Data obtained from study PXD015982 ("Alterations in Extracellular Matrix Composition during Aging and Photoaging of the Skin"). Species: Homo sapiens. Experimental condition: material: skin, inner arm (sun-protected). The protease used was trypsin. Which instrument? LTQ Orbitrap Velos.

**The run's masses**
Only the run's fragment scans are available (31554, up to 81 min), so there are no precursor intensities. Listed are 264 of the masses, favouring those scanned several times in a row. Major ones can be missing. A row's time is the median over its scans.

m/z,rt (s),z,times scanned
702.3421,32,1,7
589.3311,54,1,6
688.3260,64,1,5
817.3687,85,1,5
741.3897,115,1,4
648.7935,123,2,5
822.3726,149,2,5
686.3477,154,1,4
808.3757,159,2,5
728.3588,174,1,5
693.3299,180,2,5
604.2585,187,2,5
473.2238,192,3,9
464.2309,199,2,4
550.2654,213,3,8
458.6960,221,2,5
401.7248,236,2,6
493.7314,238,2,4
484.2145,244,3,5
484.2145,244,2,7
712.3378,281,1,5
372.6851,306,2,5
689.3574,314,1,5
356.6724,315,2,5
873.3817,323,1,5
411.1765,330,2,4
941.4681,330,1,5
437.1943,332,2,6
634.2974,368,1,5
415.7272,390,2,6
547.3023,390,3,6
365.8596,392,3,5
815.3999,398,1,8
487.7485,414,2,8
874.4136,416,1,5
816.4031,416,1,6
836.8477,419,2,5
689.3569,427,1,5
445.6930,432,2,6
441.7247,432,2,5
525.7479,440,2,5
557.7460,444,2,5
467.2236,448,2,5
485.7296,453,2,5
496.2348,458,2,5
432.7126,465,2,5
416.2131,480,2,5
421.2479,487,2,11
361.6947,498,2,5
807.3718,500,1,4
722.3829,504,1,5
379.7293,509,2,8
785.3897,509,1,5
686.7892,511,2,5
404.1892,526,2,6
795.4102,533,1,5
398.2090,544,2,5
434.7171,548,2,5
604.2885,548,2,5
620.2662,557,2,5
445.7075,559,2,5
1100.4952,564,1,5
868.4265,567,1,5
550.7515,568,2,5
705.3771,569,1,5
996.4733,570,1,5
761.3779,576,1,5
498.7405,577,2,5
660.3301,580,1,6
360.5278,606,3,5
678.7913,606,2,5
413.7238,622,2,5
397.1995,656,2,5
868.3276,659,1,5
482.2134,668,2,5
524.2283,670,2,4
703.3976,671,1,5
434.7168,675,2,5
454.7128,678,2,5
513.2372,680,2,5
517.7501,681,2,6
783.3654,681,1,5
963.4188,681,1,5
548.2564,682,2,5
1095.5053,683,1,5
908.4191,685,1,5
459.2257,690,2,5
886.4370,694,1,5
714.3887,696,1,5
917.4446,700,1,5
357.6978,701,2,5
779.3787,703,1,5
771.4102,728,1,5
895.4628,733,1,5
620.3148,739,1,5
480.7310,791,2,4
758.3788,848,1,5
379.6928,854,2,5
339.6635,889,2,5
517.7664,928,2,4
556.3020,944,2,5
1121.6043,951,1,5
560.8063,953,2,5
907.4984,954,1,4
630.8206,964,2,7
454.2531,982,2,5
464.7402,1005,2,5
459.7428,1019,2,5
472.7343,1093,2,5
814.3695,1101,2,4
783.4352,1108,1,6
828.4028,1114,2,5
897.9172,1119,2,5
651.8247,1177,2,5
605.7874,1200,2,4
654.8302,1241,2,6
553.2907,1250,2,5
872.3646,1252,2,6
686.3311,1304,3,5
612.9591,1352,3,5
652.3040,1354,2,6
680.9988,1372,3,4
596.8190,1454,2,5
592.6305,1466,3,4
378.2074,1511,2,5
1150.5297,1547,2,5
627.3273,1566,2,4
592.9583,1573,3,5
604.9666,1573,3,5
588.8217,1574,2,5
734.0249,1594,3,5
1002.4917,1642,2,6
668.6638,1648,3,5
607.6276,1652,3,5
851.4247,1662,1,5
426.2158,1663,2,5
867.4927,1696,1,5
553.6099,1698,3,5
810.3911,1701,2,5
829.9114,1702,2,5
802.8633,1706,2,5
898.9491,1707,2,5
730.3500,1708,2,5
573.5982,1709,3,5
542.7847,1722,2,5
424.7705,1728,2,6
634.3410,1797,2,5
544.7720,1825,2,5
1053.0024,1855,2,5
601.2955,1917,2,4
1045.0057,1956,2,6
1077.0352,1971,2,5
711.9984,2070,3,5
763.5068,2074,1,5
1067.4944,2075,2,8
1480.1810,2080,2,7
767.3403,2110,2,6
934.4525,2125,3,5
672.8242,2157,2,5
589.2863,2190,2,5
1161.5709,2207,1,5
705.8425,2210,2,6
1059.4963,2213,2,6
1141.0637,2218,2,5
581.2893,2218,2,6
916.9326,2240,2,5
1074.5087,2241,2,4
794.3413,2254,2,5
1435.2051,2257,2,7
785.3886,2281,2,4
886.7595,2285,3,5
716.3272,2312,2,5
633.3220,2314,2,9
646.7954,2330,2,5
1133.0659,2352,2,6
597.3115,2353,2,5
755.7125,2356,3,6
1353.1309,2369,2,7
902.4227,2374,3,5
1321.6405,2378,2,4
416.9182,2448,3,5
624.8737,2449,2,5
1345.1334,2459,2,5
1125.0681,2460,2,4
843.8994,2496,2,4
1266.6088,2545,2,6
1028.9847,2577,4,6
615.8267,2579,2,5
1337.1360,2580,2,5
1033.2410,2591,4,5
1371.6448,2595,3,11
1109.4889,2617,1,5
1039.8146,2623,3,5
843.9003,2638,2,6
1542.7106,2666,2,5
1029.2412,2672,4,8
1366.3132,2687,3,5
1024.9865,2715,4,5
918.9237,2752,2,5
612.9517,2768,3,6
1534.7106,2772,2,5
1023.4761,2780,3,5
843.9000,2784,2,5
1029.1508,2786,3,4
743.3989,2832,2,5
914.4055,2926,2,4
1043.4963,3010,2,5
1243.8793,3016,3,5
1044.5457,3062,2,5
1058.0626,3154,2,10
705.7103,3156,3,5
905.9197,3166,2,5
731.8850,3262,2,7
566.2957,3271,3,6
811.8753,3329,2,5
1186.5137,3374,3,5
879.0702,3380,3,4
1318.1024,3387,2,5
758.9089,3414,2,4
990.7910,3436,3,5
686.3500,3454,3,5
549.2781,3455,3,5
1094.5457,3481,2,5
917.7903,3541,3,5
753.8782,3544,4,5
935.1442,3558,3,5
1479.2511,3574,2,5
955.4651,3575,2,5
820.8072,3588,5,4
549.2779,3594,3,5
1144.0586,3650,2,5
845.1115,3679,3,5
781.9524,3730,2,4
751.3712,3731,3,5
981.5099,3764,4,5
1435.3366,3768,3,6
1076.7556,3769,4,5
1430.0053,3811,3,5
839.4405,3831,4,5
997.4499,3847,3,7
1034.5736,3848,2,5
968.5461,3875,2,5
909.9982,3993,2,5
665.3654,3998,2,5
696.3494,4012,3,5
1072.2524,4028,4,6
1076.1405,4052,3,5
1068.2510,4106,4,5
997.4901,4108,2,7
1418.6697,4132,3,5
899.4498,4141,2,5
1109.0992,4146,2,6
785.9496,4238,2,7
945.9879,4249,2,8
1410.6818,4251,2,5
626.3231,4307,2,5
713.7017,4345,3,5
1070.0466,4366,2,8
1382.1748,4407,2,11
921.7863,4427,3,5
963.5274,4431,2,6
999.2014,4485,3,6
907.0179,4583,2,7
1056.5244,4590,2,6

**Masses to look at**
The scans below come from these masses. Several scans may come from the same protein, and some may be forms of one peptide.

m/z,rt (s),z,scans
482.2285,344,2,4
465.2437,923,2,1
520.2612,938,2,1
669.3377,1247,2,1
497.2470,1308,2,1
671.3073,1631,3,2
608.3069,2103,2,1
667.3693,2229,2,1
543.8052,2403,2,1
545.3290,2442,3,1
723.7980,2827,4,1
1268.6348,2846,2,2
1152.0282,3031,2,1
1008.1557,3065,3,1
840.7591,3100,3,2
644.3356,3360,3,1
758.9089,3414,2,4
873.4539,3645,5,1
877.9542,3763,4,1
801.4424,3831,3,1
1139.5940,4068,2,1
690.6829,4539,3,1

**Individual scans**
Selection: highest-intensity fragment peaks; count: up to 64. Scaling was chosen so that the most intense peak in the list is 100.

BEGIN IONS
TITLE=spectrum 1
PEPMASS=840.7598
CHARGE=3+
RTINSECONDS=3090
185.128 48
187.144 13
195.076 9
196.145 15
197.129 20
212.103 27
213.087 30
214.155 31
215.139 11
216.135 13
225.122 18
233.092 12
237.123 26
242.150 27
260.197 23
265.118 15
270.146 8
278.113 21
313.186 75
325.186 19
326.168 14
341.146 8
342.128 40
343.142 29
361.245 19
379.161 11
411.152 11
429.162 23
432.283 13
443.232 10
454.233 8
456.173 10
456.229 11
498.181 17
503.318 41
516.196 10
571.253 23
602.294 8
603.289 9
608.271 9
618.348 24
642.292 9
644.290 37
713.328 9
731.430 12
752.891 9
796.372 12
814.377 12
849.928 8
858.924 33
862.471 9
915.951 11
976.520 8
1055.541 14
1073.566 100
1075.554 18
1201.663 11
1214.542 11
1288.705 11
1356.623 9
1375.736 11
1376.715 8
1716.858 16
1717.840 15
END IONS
Annotated peaks: 185.128: b2 | 187.144: internal LT-CO | 197.129: internal LT-H2O | 212.103: internal NP | 213.087: internal PD | 214.155: internal IQ-CO | 215.139: internal LT | 216.135: internal SK | 237.123: internal TY-CO | 242.150: internal IQ | 260.197: y2 | 265.118: internal TY | 278.113: internal YN | 313.186: b3 | 342.128: internal PDE | 343.142: internal PNM | 361.245: y3 | 379.161: internal TYN | 429.162: internal PDES | 432.283: y4 | 456.173: internal NPDE | 456.229: internal PNMI | 503.318: y5 | 516.196: internal PDESS | 571.253: internal PNMID | 618.348: y6 | 642.292: internal PNMIDA | 644.290: internal PDESSK | 731.430: y7 | 752.891: y14(2+) | 849.928: y16-H2O(2+) | 858.924: y16(2+) | 862.471: y8 | 915.951: y17(2+) | 976.520: y9 | 1073.566: y10 | 1201.663: y11 | 1288.705: y12 | 1375.736: y13 | 1716.858: y16
First choice: AIQLTYNPDESSKPNMIDAATLK (0.99)

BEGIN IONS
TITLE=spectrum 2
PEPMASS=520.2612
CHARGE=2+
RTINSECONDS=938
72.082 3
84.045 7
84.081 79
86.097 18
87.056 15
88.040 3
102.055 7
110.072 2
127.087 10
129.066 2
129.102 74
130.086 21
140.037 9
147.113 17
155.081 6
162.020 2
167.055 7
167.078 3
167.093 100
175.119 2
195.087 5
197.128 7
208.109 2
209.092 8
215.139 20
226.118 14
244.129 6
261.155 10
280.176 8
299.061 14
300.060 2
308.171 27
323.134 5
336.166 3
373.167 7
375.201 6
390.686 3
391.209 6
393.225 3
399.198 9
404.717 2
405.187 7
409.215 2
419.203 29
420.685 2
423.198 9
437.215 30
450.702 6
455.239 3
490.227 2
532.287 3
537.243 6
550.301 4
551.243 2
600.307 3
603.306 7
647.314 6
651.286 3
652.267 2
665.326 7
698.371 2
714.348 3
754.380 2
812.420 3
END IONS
Annotated peaks: 84.045: imm E-H2O | 84.081: imm K-NH3 | 86.097: imm L/I | 87.056: imm N | 88.040: imm D | 102.055: a1 | 110.072: imm H | 129.102: y1-H2O | 130.086: y1-NH3 | 147.113: y1 | 215.139: a2 | 244.129: y2-NH3 | 261.155: y2 | 375.201: y3 | 390.686: y6-NH3(2+) | 399.198: y6(2+) | 409.215: a3 | 419.203: b3-H2O | 423.198: internal H[Carbamidomethyl]LD | 437.215: b3 | 490.227: y4 | 532.287: b4-H2O | 537.243: internal H[Carbamidomethyl]LDN | 550.301: b4 | 603.306: y5 | 647.314: b5-H2O | 665.326: b5
First choice: ELH[Carbamidomethyl]LDNNK (0.75) or anything else (0.25)

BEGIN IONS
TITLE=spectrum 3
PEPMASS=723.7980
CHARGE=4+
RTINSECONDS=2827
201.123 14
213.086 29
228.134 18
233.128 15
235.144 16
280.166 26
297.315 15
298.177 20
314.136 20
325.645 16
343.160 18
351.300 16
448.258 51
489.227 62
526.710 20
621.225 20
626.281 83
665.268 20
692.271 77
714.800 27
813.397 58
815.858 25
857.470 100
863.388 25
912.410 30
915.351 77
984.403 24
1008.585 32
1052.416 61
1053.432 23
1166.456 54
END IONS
Annotated peaks: 201.123: internal SL | 213.086: internal PD | 280.166: internal PSL-H2O | 298.177: internal PSL | 314.136: b3 | 489.227: y4 | 526.710: y8(2+) | 621.225: b5 | 626.281: y5 | 665.268: y10(2+) | 692.271: b6 | 714.800: y11(2+) | 863.388: y14(2+) | 915.351: y7 | 1052.416: y8 | 1166.456: y9
First choice: TPDFC[Carbamidomethyl]AMSC[Carbamidomethyl]PPSLVYNHC[Carbamidomethyl]EHGC[Carbamidomethyl]PR (0.90)

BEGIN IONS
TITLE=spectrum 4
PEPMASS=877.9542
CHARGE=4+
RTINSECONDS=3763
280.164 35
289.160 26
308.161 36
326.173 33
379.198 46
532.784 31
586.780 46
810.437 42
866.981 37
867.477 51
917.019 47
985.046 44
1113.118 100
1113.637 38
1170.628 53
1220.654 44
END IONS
Annotated peaks: 308.161: b3-H2O | 326.173: b3 | 379.198: b4-H2O | 532.784: y9(2+) | 810.437: y14(2+) | 866.981: y15(2+) | 867.477: y15(2+) 13C | 985.046: y17(2+) | 1220.654: y22(2+)
First choice: EPVAEPDIM[Oxidation]ATN[Deamidated]GVVHVITNVLQPPANRPQER (0.30) or EPVAEPDIM[Oxidation]ATNGVVHVITNVLQPPANRPQER with an M+1 precursor (0.20) or anything else (0.50)

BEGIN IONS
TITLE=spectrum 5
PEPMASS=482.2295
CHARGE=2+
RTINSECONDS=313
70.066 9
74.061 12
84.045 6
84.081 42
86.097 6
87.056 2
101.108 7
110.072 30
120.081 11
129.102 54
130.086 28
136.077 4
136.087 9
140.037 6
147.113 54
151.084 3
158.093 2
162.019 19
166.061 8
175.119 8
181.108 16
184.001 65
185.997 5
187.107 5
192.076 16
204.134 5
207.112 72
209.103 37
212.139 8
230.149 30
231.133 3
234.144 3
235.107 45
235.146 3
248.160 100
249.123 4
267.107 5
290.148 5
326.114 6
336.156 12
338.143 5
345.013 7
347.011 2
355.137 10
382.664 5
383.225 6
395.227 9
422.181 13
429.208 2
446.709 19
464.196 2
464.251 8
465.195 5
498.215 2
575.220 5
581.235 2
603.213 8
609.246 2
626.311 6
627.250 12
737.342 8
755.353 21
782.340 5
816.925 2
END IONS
Annotated peaks: 74.061: imm T | 84.045: imm E-H2O | 84.081: imm K-NH3 | 86.097: imm L/I | 87.056: imm N | 101.108: imm K | 110.072: imm H | 129.102: y1-H2O | 130.086: y1-NH3 | 147.113: y1 | 181.108: a2 | 209.103: b2 | 230.149: y2-H2O | 231.133: y2-NH3 | 248.160: y2 | 338.143: b3 | 446.709: y7(2+) | 575.220: a5 | 603.213: b5 | 626.311: y5 | 737.342: y6-H2O | 755.353: y6
First choice: AHENEITK + a sodium ion in place of a proton (+21.982 Da) (site open) (0.90)

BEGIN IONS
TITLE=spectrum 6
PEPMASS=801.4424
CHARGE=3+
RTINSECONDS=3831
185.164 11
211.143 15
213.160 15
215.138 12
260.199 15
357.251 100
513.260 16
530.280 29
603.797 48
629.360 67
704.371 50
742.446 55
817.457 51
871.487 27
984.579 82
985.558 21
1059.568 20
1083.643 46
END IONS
Annotated peaks: 185.164: internal IV-CO | 211.143: internal PL | 213.160: internal IV | 260.199: y2 | 357.251: y3 | 530.280: b9(2+) | 603.797: b10(2+) | 629.360: y6 | 704.371: b6 | 742.446: y7 | 817.457: b7 | 871.487: y8 | 984.579: y9 | 1059.568: b9 | 1083.643: y10
First choice: K[Carbamidomethyl]VTFNGLNQM[Oxidation]IVIELGTNPLK (0.40) or [Carbamidomethyl]-KVTFNGLNQM[Oxidation]IVIELGTNPLK (0.35) or anything else (0.25)

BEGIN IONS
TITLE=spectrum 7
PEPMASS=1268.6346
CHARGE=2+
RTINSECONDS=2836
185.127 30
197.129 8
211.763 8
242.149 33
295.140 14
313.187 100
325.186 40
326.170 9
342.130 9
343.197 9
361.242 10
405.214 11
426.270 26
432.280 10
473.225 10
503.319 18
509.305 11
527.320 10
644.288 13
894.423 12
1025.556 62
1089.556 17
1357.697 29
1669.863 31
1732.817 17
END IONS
Against scan 1, the neutral mass is about 16.00 Da heavier. Recurring here: that scan's b2, b3, y3, y4 and y5. Moved by the same mass: scan 1's y10 to 1089.556, y16 to 1732.817.
Annotated peaks: 185.127: b2 | 242.149: internal IQ | 313.187: b3 | 325.186: internal QLT-H2O | 342.130: internal PDE | 343.197: internal QLT | 361.242: y3 | 426.270: b4 | 432.280: y4 | 503.319: y5 | 509.305: b5-H2O | 527.320: b5 | 644.288: internal PDESSK | 894.423: b16-H2O(2+) | 1025.556: y10-CH4SO | 1089.556: y10 | 1732.817: y16
First choice: AIQLTYNPDESSKPNM[Oxidation]IDAATLK (0.90)

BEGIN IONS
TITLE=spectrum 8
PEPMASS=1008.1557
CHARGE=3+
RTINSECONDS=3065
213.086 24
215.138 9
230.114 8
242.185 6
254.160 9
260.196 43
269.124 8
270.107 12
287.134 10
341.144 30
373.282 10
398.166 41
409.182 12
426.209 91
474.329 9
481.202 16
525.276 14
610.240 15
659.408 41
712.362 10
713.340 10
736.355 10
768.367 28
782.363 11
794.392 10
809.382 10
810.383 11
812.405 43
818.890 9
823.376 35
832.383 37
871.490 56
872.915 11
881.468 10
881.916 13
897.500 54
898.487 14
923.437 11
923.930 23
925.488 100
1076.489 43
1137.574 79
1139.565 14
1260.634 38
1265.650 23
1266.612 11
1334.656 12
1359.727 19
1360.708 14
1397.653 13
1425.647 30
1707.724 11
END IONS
Annotated peaks: 213.086: internal PD | 215.138: internal TL | 230.114: internal QT | 242.185: y2-H2O | 254.160: b2 | 260.196: y2 | 269.124: internal GQT-H2O | 270.107: internal PGD | 287.134: internal GQT | 341.144: internal PDQ | 373.282: y3 | 398.166: internal QPDG | 409.182: b4-NH3 | 426.209: b4 | 474.329: y4 | 525.276: b5 | 659.408: y6 | 713.340: b12(2+) | 794.392: b7-H2O | 812.405: b7 | 823.376: b14-H2O(2+) | 832.383: b14(2+) | 871.490: y8 | 872.915: b15-H2O(2+) | 881.916: b15(2+) | 897.500: a8 | 923.437: b16-H2O(2+) | 923.930: b16-NH3(2+) | 925.488: b8 | 1076.489: b18(2+) | 1137.574: b10 | 1260.634: y11 | 1265.650: b11 | 1397.653: a12 | 1425.647: b12
First choice: RPGDVWTLPDQC[Carbamidomethyl]HTVTC[Carbamidomethyl]QPDGQTLLK (0.99)

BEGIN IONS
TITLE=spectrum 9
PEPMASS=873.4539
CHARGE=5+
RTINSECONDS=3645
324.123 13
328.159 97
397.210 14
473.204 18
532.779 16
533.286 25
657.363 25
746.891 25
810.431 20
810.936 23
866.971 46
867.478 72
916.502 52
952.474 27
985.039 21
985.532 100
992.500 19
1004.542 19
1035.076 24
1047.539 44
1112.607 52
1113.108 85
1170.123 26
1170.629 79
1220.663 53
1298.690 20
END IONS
Annotated peaks: 328.159: b3 | 473.204: internal PDIM[Oxidation] | 532.779: y9(2+) | 810.431: y14(2+) | 810.936: y14(2+) 13C | 866.971: y15(2+) | 867.478: y15(2+) 13C | 916.502: y16(2+) | 985.039: y17(2+) | 1047.539: y9-NH3 | 1112.607: y20(2+) | 1113.108: y20(2+) 13C | 1170.123: y21(2+) | 1220.663: y22(2+)
First choice: NNVVSVNKEPVAEPDIM[Oxidation]ATN[Deamidated]GVVHVITNVLQPPANRPQER (0.40) or NNVVSVNKEPVAEPDIM[Oxidation]ATNGVVHVITN[Deamidated]VLQPPANRPQER (0.05) or anything else (0.55)

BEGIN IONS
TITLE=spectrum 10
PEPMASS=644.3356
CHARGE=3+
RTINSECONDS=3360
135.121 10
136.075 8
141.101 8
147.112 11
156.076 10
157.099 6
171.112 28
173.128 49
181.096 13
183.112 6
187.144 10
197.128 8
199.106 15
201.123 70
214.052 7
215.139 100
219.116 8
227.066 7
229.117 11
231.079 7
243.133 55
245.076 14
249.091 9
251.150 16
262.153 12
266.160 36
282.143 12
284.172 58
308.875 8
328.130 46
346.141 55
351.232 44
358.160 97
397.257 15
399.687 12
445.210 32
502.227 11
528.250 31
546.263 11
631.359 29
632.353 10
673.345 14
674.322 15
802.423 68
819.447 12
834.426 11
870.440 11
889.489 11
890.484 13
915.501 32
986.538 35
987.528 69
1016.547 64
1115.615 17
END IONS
Annotated peaks: 147.112: y1 | 171.112: internal LG | 173.128: internal VT-CO | 181.096: internal PT-H2O | 183.112: internal VT-H2O | 199.106: internal PT | 201.123: internal VT | 215.139: a2 | 227.066: internal ED-H2O | 229.117: internal DL | 231.079: internal TM[Oxidation]-H2O | 243.133: b2 | 245.076: internal ED | 249.091: internal TM[Oxidation] | 251.150: internal LH | 266.160: y2-H2O | 284.172: y2 | 328.130: internal PTM[Oxidation]-H2O | 346.141: internal PTM[Oxidation] | 358.160: b3 | 397.257: y3 | 445.210: internal PTM[Oxidation]V | 631.359: y5 | 673.345: y12-H2O(2+) | 802.423: y7 | 915.501: y8 | 1016.547: y9 | 1115.615: y10
First choice: IEDLPTM[Oxidation]VTLGNSFLHK (0.99)

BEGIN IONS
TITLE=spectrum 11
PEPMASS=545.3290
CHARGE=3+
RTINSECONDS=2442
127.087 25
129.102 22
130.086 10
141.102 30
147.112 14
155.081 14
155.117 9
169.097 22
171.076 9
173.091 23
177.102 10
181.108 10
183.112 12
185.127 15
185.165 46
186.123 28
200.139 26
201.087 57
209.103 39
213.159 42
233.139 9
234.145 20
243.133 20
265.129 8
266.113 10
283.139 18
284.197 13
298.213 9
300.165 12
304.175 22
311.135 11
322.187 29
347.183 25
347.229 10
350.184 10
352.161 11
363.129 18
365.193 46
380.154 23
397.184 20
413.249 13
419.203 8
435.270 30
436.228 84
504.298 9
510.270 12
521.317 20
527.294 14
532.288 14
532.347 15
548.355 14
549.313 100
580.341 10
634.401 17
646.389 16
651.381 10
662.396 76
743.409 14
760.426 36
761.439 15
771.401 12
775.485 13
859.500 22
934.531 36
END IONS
Annotated peaks: 129.102: y1-H2O | 130.086: y1-NH3 | 147.112: y1 | 200.139: a2 | 234.145: y2 | 298.213: internal ALI | 322.187: internal LHA | 347.183: b3-H2O | 347.229: y3 | 365.193: b3 | 413.249: internal NK[Carbamidomethyl]I | 419.203: b4-NH3 | 435.270: internal LHAL | 436.228: b4 | 521.317: a5 | 527.294: internal NNK[Carbamidomethyl]I | 532.288: b5-NH3 | 532.347: y4 | 549.313: b5 | 634.401: a6 | 646.389: y5 | 662.396: b6 | 743.409: y6-NH3 | 760.426: y6 | 775.485: b7 | 859.500: y7
First choice: NLHALILVNNK[Carbamidomethyl]ISK (0.75) or anything else (0.25)

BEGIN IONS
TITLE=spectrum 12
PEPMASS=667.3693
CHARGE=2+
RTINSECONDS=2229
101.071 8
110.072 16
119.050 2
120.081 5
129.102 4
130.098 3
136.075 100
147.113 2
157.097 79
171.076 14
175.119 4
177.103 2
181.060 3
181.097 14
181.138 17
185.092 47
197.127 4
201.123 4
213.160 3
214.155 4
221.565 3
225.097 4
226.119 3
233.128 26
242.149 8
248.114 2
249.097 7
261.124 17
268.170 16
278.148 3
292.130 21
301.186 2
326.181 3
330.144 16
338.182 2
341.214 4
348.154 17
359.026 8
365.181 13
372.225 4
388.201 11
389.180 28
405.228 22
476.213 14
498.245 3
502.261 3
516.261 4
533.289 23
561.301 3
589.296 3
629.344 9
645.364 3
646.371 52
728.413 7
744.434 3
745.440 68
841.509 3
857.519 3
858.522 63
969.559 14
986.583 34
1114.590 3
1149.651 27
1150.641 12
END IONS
Annotated peaks: 101.071: imm Q | 110.072: imm H | 136.075: imm Y | 157.097: a2 | 181.138: y1 | 185.092: b2 | 213.160: internal LV | 214.155: internal QL-CO | 225.097: internal HS | 233.128: internal PY-CO | 242.149: internal QL | 261.124: internal PY | 268.170: y2 | 292.130: internal YQ | 330.144: b3-H2O | 348.154: b3 | 388.201: y3-NH3 | 389.180: internal PYQ | 405.228: y3 | 476.213: b4 | 516.261: y4-NH3 | 533.289: y4 | 561.301: a5 | 589.296: b5 | 629.344: y5-NH3 | 646.371: y5 | 728.413: y6-NH3 | 745.440: y6 | 858.522: y7 | 969.559: y8-NH3 | 986.583: y8 | 1149.651: y9
First choice: SPYQLVLQHSR[Label:13C(6)] (0.99)

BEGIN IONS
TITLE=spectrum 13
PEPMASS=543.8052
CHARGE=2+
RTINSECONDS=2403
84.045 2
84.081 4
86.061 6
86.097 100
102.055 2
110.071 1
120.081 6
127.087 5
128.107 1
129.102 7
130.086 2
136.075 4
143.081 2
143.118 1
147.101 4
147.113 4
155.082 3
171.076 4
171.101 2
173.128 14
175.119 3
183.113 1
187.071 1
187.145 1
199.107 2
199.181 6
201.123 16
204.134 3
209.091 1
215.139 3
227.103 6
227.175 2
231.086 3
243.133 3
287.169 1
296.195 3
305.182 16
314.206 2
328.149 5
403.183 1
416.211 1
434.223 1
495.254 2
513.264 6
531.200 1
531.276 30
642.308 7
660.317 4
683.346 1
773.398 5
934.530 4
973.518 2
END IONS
Annotated peaks: 84.045: imm E-H2O | 84.081: imm K-NH3 | 86.097: imm L/I | 102.055: imm E | 129.102: y1-H2O | 130.086: y1-NH3 | 147.113: y1 | 173.128: a2 | 183.113: b2-H2O | 199.107: internal EP-CO | 199.181: internal IL-CO | 201.123: b2 | 204.134: y2 | 209.091: internal EP-H2O | 215.139: internal LE-CO | 227.103: internal EP | 227.175: internal IL | 243.133: internal LE | 287.169: y3-H2O | 296.195: b3-H2O | 305.182: y3 | 314.206: b3 | 328.149: internal PET | 416.211: y4-H2O | 434.223: y4 | 513.264: y5-H2O | 531.276: y5 | 642.308: y6-H2O | 660.317: y6 | 773.398: y7 | 973.518: y9
First choice: ISILEPETGK (0.99)

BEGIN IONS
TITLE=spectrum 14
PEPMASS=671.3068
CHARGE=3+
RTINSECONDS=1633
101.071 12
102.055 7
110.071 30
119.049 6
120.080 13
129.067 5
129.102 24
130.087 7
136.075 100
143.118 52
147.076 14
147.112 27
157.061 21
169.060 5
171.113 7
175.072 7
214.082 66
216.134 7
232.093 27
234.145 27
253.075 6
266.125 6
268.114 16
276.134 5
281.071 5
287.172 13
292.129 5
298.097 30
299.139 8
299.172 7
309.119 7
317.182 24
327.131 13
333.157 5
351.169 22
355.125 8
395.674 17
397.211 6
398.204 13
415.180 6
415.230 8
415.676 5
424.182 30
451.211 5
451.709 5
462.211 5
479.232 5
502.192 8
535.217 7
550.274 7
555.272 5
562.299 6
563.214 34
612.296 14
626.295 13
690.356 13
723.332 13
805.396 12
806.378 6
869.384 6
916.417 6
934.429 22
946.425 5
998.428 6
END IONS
Annotated peaks: 101.071: imm Q | 110.071: imm H | 129.102: y1-H2O | 130.087: y1-NH3 | 136.075: imm Y | 147.112: y1 | 216.134: y2-H2O | 234.145: y2 | 266.125: internal HAG | 298.097: b2 | 395.674: b7(2+) | 397.211: y3 | 415.180: b8-H2O(2+) | 415.676: b8-NH3(2+) | 424.182: b8(2+) | 535.217: a5 | 555.272: y5 | 563.214: b5 | 612.296: y6 | 723.332: y7-NH3 | 946.425: b9
First choice: C[Carbamidomethyl]HAGHLNGVYYQGGTYSK (0.99)

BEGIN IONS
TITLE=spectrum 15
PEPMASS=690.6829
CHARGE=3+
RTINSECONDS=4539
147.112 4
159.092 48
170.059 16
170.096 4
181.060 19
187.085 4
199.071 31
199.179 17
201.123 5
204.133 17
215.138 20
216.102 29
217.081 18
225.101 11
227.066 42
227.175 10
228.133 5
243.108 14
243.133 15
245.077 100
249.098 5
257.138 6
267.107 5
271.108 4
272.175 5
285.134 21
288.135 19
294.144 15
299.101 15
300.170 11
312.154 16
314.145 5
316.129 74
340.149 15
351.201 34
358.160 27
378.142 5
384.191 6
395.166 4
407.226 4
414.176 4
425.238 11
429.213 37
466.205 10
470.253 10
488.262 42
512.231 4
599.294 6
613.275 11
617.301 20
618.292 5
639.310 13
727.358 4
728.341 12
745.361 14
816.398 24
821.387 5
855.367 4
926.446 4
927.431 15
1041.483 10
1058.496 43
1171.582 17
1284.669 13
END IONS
Annotated peaks: 147.112: y1 | 159.092: imm W | 199.179: internal LI-CO | 204.133: y2 | 215.138: internal EL-CO | 217.081: a2 | 227.066: b2-H2O | 227.175: internal LI | 228.133: internal LN | 243.108: internal NQ | 243.133: internal EL | 245.077: b2 | 249.098: internal EH-H2O | 257.138: internal HF-CO | 267.107: internal EH | 272.175: internal IW-CO | 285.134: internal HF | 288.135: internal WE-CO | 300.170: internal IW | 314.145: internal NQA | 316.129: internal WE | 340.149: b3-H2O | 351.201: y3 | 358.160: b3 | 395.166: internal QEH | 414.176: internal EHF | 429.213: internal IWE | 466.205: internal AQEH | 470.253: y4-H2O | 488.262: y4 | 599.294: y5-H2O | 617.301: y5 | 639.310: b5-H2O | 727.358: y6-H2O | 728.341: y6-NH3 | 745.361: y6 | 816.398: y7 | 926.446: y8-H2O | 927.431: y8-NH3 | 1041.483: y9-NH3 | 1058.496: y9 | 1171.582: y10 | 1284.669: y11
First choice: EDLIWELLNQAQEHFGK (0.99)

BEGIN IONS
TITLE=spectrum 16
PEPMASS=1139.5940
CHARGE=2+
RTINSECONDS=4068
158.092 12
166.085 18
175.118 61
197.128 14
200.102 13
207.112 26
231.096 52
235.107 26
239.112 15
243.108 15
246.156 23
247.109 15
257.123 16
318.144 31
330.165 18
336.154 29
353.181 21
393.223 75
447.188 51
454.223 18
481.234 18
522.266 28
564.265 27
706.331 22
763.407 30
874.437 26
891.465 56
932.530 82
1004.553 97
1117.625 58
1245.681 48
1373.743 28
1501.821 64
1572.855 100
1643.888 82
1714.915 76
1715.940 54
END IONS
Annotated peaks: 158.092: y1-NH3 | 175.118: y1 | 200.102: internal AQ | 207.112: a2 | 231.096: internal TE | 235.107: b2 | 246.156: y2 | 257.123: internal QQ | 318.144: b3-H2O | 330.165: internal TEV | 336.154: b3 | 393.223: y3 | 447.188: b4-H2O | 522.266: y4 | 564.265: b5 | 706.331: b7 | 763.407: y6 | 874.437: y7-NH3 | 891.465: y7 | 1004.553: y8 | 1117.625: y9 | 1245.681: y10 | 1373.743: y11 | 1501.821: y12 | 1572.855: y13 | 1643.888: y14 | 1714.915: y15
First choice: AYTEVAAAQQQLLQQLEFAR (0.99)

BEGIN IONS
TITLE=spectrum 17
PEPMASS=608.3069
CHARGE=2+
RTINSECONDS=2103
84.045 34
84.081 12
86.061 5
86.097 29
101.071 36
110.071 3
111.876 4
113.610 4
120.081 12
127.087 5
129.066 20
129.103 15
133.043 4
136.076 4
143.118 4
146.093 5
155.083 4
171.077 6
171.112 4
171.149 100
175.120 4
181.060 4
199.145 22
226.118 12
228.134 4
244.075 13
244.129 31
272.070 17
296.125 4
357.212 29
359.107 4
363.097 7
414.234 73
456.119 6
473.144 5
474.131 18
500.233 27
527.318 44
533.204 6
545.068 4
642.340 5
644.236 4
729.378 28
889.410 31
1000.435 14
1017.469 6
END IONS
Annotated peaks: 84.045: imm Q-NH3 | 84.081: imm K-NH3 | 86.097: imm L/I | 101.071: imm Q | 129.103: y1-H2O | 133.043: imm C(cam) | 143.118: internal LG-CO | 171.112: internal LG | 171.149: a2 | 199.145: b2 | 226.118: y2-H2O | 228.134: internal VQ | 244.129: y2 | 357.212: y3 | 363.097: internal C[Carbamidomethyl]SD | 414.234: y4 | 500.233: y9-H2O(2+) | 527.318: y5 | 642.340: y6 | 729.378: y7 | 889.410: y8 | 1000.435: y9-NH3 | 1017.469: y9
First choice: VVQC[Carbamidomethyl]SDLGLD[Dehydrated]K (0.90)

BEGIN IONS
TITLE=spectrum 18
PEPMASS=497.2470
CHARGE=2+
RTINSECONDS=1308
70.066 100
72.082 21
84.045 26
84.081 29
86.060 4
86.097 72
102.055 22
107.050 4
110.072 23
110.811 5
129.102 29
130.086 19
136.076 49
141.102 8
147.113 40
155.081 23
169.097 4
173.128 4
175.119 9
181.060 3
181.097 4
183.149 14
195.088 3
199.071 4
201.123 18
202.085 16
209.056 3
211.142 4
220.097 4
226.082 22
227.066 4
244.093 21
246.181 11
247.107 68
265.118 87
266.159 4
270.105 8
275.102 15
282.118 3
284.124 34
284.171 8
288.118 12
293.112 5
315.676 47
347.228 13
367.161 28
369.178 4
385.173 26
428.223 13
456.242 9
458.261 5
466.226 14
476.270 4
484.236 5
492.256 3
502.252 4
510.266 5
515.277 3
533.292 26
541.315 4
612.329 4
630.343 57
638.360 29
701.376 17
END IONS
Annotated peaks: 70.066: imm P | 72.082: imm V | 84.045: imm E-H2O | 84.081: imm K-NH3 | 102.055: a1 | 129.102: y1-H2O | 130.086: y1-NH3 | 136.076: imm Y | 141.102: internal AP-CO | 147.113: y1 | 155.081: internal PG | 169.097: internal AP | 173.128: internal TV-CO | 201.123: internal TV | 246.181: y2 | 265.118: a2 | 270.105: internal GET-H2O | 275.102: b2-H2O | 284.124: internal PGE | 288.118: internal GET | 293.112: b2 | 315.676: y6(2+) | 347.228: y3 | 385.173: internal PGET | 458.261: y4-H2O | 476.270: y4 | 484.236: internal PGETV | 515.277: y5-H2O | 533.292: y5 | 612.329: y6-H2O | 630.343: y6 | 701.376: y7
First choice: EYAPGETVK (0.99)

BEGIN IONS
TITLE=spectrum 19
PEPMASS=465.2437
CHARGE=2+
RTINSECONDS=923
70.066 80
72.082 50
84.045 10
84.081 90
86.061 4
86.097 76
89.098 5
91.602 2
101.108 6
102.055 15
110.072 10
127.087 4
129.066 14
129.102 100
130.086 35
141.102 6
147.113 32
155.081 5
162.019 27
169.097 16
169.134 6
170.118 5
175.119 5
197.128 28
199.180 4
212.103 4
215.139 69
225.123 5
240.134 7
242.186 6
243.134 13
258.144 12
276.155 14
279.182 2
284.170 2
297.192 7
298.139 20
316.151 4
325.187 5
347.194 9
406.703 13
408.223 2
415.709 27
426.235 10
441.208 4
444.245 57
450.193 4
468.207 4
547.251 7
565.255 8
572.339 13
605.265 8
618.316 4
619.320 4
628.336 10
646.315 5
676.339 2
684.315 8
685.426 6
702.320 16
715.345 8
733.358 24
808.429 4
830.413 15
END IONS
Annotated peaks: 70.066: imm P | 72.082: imm V | 84.081: imm K-NH3 | 86.097: imm L/I | 101.108: imm K | 110.072: imm H | 129.102: y1-H2O | 130.086: y1-NH3 | 147.113: y1 | 169.134: a2 | 197.128: b2 | 212.103: internal PGG | 284.170: y2 | 325.187: internal PGGL | 406.703: y8-H2O(2+) | 415.709: y8(2+) | 547.251: internal PGGLAE[Cation:Na] | 619.320: y5 | 646.315: b7 | 676.339: y6 | 715.345: y7-H2O | 733.358: y7 | 830.413: y8
First choice: VPGGLAEHK plus a sodium ion in place of a proton (+21.982 Da), site not determined (0.90)

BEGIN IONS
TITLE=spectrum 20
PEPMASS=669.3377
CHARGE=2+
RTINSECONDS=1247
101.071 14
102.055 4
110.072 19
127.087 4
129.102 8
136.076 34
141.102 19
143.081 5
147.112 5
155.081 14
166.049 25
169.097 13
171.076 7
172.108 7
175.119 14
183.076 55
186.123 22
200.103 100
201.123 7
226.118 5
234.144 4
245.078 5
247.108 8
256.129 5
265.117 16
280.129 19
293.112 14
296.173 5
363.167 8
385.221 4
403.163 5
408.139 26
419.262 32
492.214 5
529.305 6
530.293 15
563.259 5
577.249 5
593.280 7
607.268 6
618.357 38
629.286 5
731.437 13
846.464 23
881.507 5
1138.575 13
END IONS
Annotated peaks: 101.071: imm Q | 102.055: imm E | 129.102: y1-H2O | 136.076: imm Y | 147.112: y1 | 172.108: a2 | 183.076: b2-NH3 | 200.103: b2 | 234.144: y2 | 245.078: internal ED | 265.117: internal YE-CO | 293.112: internal YE | 363.167: b3 | 385.221: internal AQK[Carbamidomethyl] | 408.139: internal YED | 419.262: y3 | 492.214: b4 | 529.305: y4-H2O | 530.293: y4-NH3 | 618.357: y5 | 731.437: y6 | 846.464: y7 | 1138.575: y9
First choice: AQYEDIAQK[Carbamidomethyl]SK (0.90)

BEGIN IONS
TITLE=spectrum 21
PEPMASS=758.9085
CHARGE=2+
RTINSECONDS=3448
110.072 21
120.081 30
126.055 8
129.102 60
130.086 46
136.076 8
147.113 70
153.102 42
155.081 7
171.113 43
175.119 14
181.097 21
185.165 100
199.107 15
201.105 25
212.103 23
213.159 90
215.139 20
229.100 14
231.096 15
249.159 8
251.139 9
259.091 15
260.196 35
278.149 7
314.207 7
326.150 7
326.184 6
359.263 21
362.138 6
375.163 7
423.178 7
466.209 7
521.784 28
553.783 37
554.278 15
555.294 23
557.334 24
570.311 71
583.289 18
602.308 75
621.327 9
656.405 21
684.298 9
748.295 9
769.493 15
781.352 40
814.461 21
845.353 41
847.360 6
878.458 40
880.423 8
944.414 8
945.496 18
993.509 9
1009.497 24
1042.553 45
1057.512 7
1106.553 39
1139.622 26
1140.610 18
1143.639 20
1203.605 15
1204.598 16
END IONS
Annotated peaks: 129.102: y1-H2O | 130.086: y1-NH3 | 147.113: y1 | 185.165: a2 | 213.159: b2 | 260.196: y2 | 314.207: b3 | 326.150: internal PPM | 359.263: y3 | 362.138: internal VM[Oxidation]D | 521.784: y10-CH4SO(2+) | 553.783: y10(2+) | 570.311: y11-CH4SO(2+) | 583.289: internal PPMGTV | 602.308: y11(2+) | 621.327: y5 | 814.461: y8-CH4SO | 878.458: y8 | 1009.497: y9 | 1042.553: y10-CH4SO | 1106.553: y10 | 1203.605: y11 | 1204.598: y11 13C
First choice: VLTPPMGTVM[Oxidation]DVLK (0.99)

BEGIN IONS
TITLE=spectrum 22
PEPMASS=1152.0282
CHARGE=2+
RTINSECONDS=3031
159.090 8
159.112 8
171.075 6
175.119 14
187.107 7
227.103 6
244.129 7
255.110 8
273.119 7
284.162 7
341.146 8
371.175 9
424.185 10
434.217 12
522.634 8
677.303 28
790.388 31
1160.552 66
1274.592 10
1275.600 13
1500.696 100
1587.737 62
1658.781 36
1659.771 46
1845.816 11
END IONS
Annotated peaks: 159.090: imm W | 159.112: a2 | 175.119: y1 | 187.107: b2 | 227.103: internal PE | 244.129: b3 | 255.110: internal GSQ-H2O | 273.119: internal GSQ | 341.146: internal PEN | 371.175: internal PC[Carbamidomethyl]L | 434.217: y3 | 677.303: y5 | 790.388: y6 | 1160.552: y9 | 1274.592: y10 | 1275.600: y10 13C | 1500.696: y12 | 1587.737: y13 | 1658.781: y14 | 1659.771: y14 13C
First choice: SVGSQWASPENPC[Carbamidomethyl]LINEC[Carbamidomethyl]VR (0.99)

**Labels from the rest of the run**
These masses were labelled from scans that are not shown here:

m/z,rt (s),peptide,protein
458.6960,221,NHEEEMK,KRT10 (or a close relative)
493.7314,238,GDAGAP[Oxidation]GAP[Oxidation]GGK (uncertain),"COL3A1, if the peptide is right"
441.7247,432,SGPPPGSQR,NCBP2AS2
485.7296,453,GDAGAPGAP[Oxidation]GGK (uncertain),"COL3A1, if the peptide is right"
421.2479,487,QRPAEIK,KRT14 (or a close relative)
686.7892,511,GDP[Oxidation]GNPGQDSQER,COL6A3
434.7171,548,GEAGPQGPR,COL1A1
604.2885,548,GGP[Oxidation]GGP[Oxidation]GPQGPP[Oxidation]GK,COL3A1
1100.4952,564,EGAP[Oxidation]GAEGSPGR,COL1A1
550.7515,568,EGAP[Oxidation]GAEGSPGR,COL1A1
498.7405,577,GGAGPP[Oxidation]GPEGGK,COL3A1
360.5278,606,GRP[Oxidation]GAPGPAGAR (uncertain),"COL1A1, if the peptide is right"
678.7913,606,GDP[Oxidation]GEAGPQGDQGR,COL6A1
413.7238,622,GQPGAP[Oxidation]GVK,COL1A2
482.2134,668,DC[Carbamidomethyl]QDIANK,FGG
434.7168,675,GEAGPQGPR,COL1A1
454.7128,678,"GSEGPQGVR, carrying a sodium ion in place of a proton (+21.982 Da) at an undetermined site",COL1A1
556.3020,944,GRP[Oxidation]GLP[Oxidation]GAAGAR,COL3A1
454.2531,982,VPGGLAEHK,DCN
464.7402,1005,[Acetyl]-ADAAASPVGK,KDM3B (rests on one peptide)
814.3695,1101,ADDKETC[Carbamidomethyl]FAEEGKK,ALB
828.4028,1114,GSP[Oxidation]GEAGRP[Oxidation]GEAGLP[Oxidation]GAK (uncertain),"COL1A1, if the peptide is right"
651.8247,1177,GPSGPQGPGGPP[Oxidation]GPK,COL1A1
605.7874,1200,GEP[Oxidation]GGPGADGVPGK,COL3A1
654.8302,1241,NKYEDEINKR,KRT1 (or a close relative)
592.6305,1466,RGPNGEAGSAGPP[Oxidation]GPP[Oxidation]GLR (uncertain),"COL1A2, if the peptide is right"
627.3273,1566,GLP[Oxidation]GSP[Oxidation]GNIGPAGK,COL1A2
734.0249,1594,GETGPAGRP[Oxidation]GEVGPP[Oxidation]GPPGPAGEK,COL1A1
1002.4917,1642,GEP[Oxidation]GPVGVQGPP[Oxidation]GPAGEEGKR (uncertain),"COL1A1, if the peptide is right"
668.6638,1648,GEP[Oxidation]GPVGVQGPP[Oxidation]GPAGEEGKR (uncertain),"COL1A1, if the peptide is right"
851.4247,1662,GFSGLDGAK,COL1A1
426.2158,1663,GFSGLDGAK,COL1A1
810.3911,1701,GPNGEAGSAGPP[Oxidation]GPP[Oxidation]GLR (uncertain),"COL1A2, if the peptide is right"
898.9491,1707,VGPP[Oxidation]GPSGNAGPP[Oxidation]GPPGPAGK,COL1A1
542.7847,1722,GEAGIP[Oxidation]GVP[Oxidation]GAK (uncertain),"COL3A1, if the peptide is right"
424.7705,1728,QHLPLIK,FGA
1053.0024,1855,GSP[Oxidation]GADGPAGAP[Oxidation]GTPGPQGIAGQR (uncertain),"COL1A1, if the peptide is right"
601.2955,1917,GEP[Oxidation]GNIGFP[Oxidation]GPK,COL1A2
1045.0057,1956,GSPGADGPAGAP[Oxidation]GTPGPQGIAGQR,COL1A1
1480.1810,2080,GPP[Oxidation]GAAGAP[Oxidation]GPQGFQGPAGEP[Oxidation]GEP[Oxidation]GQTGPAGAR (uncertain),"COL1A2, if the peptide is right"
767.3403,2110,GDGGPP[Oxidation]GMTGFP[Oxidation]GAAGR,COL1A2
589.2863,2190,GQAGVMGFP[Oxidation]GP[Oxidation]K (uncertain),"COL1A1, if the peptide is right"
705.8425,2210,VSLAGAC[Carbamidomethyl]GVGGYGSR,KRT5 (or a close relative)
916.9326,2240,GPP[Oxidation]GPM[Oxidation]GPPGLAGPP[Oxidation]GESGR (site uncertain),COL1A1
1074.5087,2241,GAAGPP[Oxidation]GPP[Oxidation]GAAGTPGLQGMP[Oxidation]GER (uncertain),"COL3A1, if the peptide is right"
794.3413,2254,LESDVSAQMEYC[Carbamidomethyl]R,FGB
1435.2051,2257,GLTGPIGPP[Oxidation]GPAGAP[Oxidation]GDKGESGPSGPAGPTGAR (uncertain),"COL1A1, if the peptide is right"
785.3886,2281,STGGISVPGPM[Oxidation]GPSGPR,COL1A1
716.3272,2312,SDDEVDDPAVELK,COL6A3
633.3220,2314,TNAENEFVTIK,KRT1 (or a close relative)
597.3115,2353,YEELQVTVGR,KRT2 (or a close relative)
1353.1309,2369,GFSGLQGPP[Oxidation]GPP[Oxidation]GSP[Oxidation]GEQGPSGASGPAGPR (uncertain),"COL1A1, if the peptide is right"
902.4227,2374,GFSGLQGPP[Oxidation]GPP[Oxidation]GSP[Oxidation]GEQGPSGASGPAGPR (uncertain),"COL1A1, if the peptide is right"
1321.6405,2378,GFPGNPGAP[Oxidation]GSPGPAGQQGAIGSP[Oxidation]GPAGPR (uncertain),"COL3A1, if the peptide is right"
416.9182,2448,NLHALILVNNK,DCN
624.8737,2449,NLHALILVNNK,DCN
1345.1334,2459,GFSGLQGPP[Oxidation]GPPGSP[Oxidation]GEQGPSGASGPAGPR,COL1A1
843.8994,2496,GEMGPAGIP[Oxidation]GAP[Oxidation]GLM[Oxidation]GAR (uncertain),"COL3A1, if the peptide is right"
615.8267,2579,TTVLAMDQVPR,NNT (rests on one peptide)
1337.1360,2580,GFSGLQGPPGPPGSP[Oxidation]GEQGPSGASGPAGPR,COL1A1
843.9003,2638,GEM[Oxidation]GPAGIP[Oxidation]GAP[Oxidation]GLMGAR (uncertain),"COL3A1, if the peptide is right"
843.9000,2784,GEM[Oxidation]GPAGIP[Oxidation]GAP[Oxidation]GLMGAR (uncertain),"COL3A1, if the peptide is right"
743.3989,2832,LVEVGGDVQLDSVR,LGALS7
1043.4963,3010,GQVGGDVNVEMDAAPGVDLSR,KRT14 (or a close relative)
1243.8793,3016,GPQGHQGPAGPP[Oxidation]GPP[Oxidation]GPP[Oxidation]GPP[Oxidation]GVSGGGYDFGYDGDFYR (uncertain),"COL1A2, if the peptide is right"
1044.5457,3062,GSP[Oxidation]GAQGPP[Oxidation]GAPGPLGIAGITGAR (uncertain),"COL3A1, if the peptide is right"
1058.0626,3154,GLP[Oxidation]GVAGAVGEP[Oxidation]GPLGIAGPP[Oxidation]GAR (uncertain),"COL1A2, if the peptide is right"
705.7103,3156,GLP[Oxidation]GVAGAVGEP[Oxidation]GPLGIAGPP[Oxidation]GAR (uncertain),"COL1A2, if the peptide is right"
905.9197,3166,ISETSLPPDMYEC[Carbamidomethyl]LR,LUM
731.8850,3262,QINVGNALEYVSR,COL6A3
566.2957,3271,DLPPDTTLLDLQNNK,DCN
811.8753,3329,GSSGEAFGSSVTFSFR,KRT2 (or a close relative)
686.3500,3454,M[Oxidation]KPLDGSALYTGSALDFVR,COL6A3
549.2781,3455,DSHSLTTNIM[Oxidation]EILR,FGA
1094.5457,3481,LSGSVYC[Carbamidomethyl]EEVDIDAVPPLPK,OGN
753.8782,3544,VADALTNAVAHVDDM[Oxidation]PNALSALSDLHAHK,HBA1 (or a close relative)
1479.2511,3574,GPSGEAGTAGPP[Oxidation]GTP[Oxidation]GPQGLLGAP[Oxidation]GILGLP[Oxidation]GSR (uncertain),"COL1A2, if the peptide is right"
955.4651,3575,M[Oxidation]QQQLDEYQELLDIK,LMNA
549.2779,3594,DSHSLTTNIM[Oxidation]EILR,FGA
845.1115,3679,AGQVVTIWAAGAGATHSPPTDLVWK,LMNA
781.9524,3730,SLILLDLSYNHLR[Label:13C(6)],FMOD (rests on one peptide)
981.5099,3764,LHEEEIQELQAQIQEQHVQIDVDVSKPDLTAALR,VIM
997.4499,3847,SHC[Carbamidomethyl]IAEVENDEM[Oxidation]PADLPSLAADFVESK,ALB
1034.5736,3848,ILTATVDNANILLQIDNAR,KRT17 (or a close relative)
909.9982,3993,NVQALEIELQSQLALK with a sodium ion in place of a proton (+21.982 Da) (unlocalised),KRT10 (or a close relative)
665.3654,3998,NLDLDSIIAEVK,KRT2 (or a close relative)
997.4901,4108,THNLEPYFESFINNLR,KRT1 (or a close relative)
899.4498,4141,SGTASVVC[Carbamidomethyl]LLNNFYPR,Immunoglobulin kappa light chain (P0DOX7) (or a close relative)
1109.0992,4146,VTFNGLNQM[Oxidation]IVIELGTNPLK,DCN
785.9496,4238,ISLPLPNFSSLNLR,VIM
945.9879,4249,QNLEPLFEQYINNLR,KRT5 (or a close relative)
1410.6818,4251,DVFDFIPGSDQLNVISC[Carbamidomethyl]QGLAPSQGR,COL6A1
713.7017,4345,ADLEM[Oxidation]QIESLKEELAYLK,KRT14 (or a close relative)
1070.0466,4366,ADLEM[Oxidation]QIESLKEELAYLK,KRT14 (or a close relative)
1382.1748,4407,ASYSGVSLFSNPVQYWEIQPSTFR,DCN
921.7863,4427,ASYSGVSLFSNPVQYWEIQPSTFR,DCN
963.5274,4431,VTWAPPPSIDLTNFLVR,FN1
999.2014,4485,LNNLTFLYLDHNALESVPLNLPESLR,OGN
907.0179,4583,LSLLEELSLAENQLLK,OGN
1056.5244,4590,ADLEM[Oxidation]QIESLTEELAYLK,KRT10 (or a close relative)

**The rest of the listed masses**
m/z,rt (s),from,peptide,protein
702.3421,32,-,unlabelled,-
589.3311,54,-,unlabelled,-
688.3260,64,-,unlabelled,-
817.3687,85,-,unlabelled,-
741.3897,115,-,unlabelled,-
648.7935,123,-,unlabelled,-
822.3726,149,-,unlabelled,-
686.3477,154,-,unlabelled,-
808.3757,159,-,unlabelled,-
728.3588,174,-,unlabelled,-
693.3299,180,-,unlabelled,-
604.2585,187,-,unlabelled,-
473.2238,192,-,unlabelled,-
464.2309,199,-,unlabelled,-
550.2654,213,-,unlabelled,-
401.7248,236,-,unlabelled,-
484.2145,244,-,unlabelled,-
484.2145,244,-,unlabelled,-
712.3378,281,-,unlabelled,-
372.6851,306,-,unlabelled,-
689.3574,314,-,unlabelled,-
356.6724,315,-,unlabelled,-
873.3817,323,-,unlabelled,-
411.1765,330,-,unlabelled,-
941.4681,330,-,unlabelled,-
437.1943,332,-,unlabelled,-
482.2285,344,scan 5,"AHENEITK, carrying a sodium ion in place of a proton (+21.982 Da) at an undetermined site",DCN
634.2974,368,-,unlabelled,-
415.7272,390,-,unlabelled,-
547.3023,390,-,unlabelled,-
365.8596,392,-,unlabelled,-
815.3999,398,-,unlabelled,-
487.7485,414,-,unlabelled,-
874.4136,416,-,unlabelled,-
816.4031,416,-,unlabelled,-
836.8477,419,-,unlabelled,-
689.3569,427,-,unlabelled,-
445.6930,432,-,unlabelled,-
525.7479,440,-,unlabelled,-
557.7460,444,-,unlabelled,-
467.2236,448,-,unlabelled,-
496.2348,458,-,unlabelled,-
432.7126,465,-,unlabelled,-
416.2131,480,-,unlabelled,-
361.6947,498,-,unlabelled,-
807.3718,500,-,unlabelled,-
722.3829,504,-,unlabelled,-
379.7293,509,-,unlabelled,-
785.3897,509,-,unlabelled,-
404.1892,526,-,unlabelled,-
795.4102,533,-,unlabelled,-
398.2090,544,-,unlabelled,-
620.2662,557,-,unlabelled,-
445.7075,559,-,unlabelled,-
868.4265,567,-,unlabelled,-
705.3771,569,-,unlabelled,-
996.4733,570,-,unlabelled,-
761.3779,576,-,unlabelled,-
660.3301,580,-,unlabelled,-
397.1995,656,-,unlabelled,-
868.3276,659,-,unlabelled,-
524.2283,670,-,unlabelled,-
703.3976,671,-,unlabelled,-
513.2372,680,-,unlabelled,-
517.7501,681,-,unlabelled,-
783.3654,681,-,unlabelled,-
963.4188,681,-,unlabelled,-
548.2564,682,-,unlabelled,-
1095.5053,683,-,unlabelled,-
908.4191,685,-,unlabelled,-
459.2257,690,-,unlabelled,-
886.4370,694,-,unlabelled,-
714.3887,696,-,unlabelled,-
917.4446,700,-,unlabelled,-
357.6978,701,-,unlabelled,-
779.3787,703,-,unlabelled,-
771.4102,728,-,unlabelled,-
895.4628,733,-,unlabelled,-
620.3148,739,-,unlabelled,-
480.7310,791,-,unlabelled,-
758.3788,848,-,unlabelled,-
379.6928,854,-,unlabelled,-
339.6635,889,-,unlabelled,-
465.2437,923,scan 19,"VPGGLAEHK plus a sodium ion in place of a proton (+21.982 Da), site not determined",DCN
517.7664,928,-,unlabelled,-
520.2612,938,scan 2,ELH[Carbamidomethyl]LDNNK (uncertain),"DCN (or a close relative), if the peptide is right"
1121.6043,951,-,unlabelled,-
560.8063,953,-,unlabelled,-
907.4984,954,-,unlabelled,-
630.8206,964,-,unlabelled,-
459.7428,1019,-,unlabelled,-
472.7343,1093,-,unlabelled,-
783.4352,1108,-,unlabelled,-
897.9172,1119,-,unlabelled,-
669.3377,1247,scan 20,AQYEDIAQK[Carbamidomethyl]SK,KRT1 (or a close relative)
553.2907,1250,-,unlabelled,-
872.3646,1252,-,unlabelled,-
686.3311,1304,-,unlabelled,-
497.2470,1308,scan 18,EYAPGETVK,VWF
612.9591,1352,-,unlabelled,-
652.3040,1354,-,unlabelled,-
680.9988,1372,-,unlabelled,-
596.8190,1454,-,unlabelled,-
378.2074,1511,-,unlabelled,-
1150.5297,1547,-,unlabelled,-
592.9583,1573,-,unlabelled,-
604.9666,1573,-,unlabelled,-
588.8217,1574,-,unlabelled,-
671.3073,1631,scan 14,C[Carbamidomethyl]HAGHLNGVYYQGGTYSK,FGG
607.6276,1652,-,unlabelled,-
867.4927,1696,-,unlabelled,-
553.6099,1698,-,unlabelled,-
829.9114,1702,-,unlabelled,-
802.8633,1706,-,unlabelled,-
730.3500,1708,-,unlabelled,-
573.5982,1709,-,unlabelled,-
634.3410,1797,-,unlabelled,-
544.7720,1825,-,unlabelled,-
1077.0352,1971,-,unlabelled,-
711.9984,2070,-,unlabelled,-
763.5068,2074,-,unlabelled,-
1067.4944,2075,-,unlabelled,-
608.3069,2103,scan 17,VVQC[Carbamidomethyl]SDLGLD[Dehydrated]K,DCN
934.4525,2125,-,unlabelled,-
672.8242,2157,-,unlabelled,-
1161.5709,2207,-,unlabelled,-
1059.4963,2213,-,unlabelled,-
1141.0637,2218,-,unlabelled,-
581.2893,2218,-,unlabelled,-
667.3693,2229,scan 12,SPYQLVLQHSR[Label:13C(6)],TGFBI
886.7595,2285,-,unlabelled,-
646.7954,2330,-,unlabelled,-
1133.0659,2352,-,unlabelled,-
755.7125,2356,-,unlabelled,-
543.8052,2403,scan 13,ISILEPETGK,EVPL
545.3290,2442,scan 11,NLHALILVNNK[Carbamidomethyl]ISK (uncertain),"DCN, if the peptide is right"
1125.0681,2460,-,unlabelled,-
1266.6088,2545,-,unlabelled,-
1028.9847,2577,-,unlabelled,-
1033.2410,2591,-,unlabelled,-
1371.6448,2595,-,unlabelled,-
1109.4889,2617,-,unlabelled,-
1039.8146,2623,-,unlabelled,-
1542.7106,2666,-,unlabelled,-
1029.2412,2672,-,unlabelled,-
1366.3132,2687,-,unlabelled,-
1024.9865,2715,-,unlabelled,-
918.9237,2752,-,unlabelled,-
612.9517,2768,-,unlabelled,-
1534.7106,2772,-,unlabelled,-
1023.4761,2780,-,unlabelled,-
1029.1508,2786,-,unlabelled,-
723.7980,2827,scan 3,TPDFC[Carbamidomethyl]AMSC[Carbamidomethyl]PPSLVYNHC[Carbamidomethyl]EHGC[Carbamidomethyl]PR,VWF
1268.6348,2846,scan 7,AIQLTYNPDESSKPNM[Oxidation]IDAATLK,FGG
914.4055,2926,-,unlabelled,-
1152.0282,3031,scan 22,SVGSQWASPENPC[Carbamidomethyl]LINEC[Carbamidomethyl]VR,VWF
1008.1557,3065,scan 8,RPGDVWTLPDQC[Carbamidomethyl]HTVTC[Carbamidomethyl]QPDGQTLLK,VWF
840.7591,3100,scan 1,AIQLTYNPDESSKPNMIDAATLK,FGG
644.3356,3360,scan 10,IEDLPTM[Oxidation]VTLGNSFLHK,VWF
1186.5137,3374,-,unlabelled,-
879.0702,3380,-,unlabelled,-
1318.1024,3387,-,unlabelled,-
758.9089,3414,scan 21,VLTPPMGTVM[Oxidation]DVLK,TGFBI
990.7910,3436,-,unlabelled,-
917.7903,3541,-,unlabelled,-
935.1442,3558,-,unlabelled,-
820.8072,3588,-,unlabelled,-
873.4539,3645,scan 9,NNVVSVNKEPVAEPDIM[Oxidation]ATN[Deamidated]GVVHVITNVLQPPANRPQER (only a guess),"TGFBI, if the peptide is right"
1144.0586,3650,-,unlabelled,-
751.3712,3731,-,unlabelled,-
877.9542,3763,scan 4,EPVAEPDIM[Oxidation]ATN[Deamidated]GVVHVITNVLQPPANRPQER (only a guess),"TGFBI, if the peptide is right"
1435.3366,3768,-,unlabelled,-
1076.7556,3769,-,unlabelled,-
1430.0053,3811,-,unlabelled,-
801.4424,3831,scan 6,K[Carbamidomethyl]VTFNGLNQM[Oxidation]IVIELGTNPLK (only a guess),"DCN, if the peptide is right"
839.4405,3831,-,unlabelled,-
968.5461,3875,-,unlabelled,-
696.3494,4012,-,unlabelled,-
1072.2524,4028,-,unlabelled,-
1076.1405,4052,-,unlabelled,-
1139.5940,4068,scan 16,AYTEVAAAQQQLLQQLEFAR,EVPL
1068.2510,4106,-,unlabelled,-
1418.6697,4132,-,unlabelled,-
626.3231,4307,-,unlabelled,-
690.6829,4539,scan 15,EDLIWELLNQAQEHFGK,TF

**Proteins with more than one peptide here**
- Scans 1, 7 and 14: 2 peptides of Fibrinogen gamma chain (FGG, P02679). These scans cover residues 89-111 and 365-382 of its 453 residues.
- Scans 3, 8, 10, 18 and 22: 5 peptides of von Willebrand factor (VWF, P04275). These scans cover residues 835-843, 1854-1870, 1888-1913, 2195-2218 and 2516-2535 of its 2813 residues.
- Scans 5, 17 and 19: 3 peptides of Decorin (DCN, P07585). These scans cover residues 64-74, 157-164 and 284-292 of its 359 residues. Scans 2, 6 and 11 may belong here too.
- Scans 12 and 21: 2 peptides of Transforming growth factor-beta-induced protein ig-h3 (TGFBI, Q15582). These scans cover residues 28-38 and 497-510 of its 683 residues. Scans 4 and 9 may belong here too.
- Scans 13 and 16: 2 peptides of Envoplakin (EVPL, Q92817). These scans cover residues 863-882 and 1686-1695 of its 2033 residues.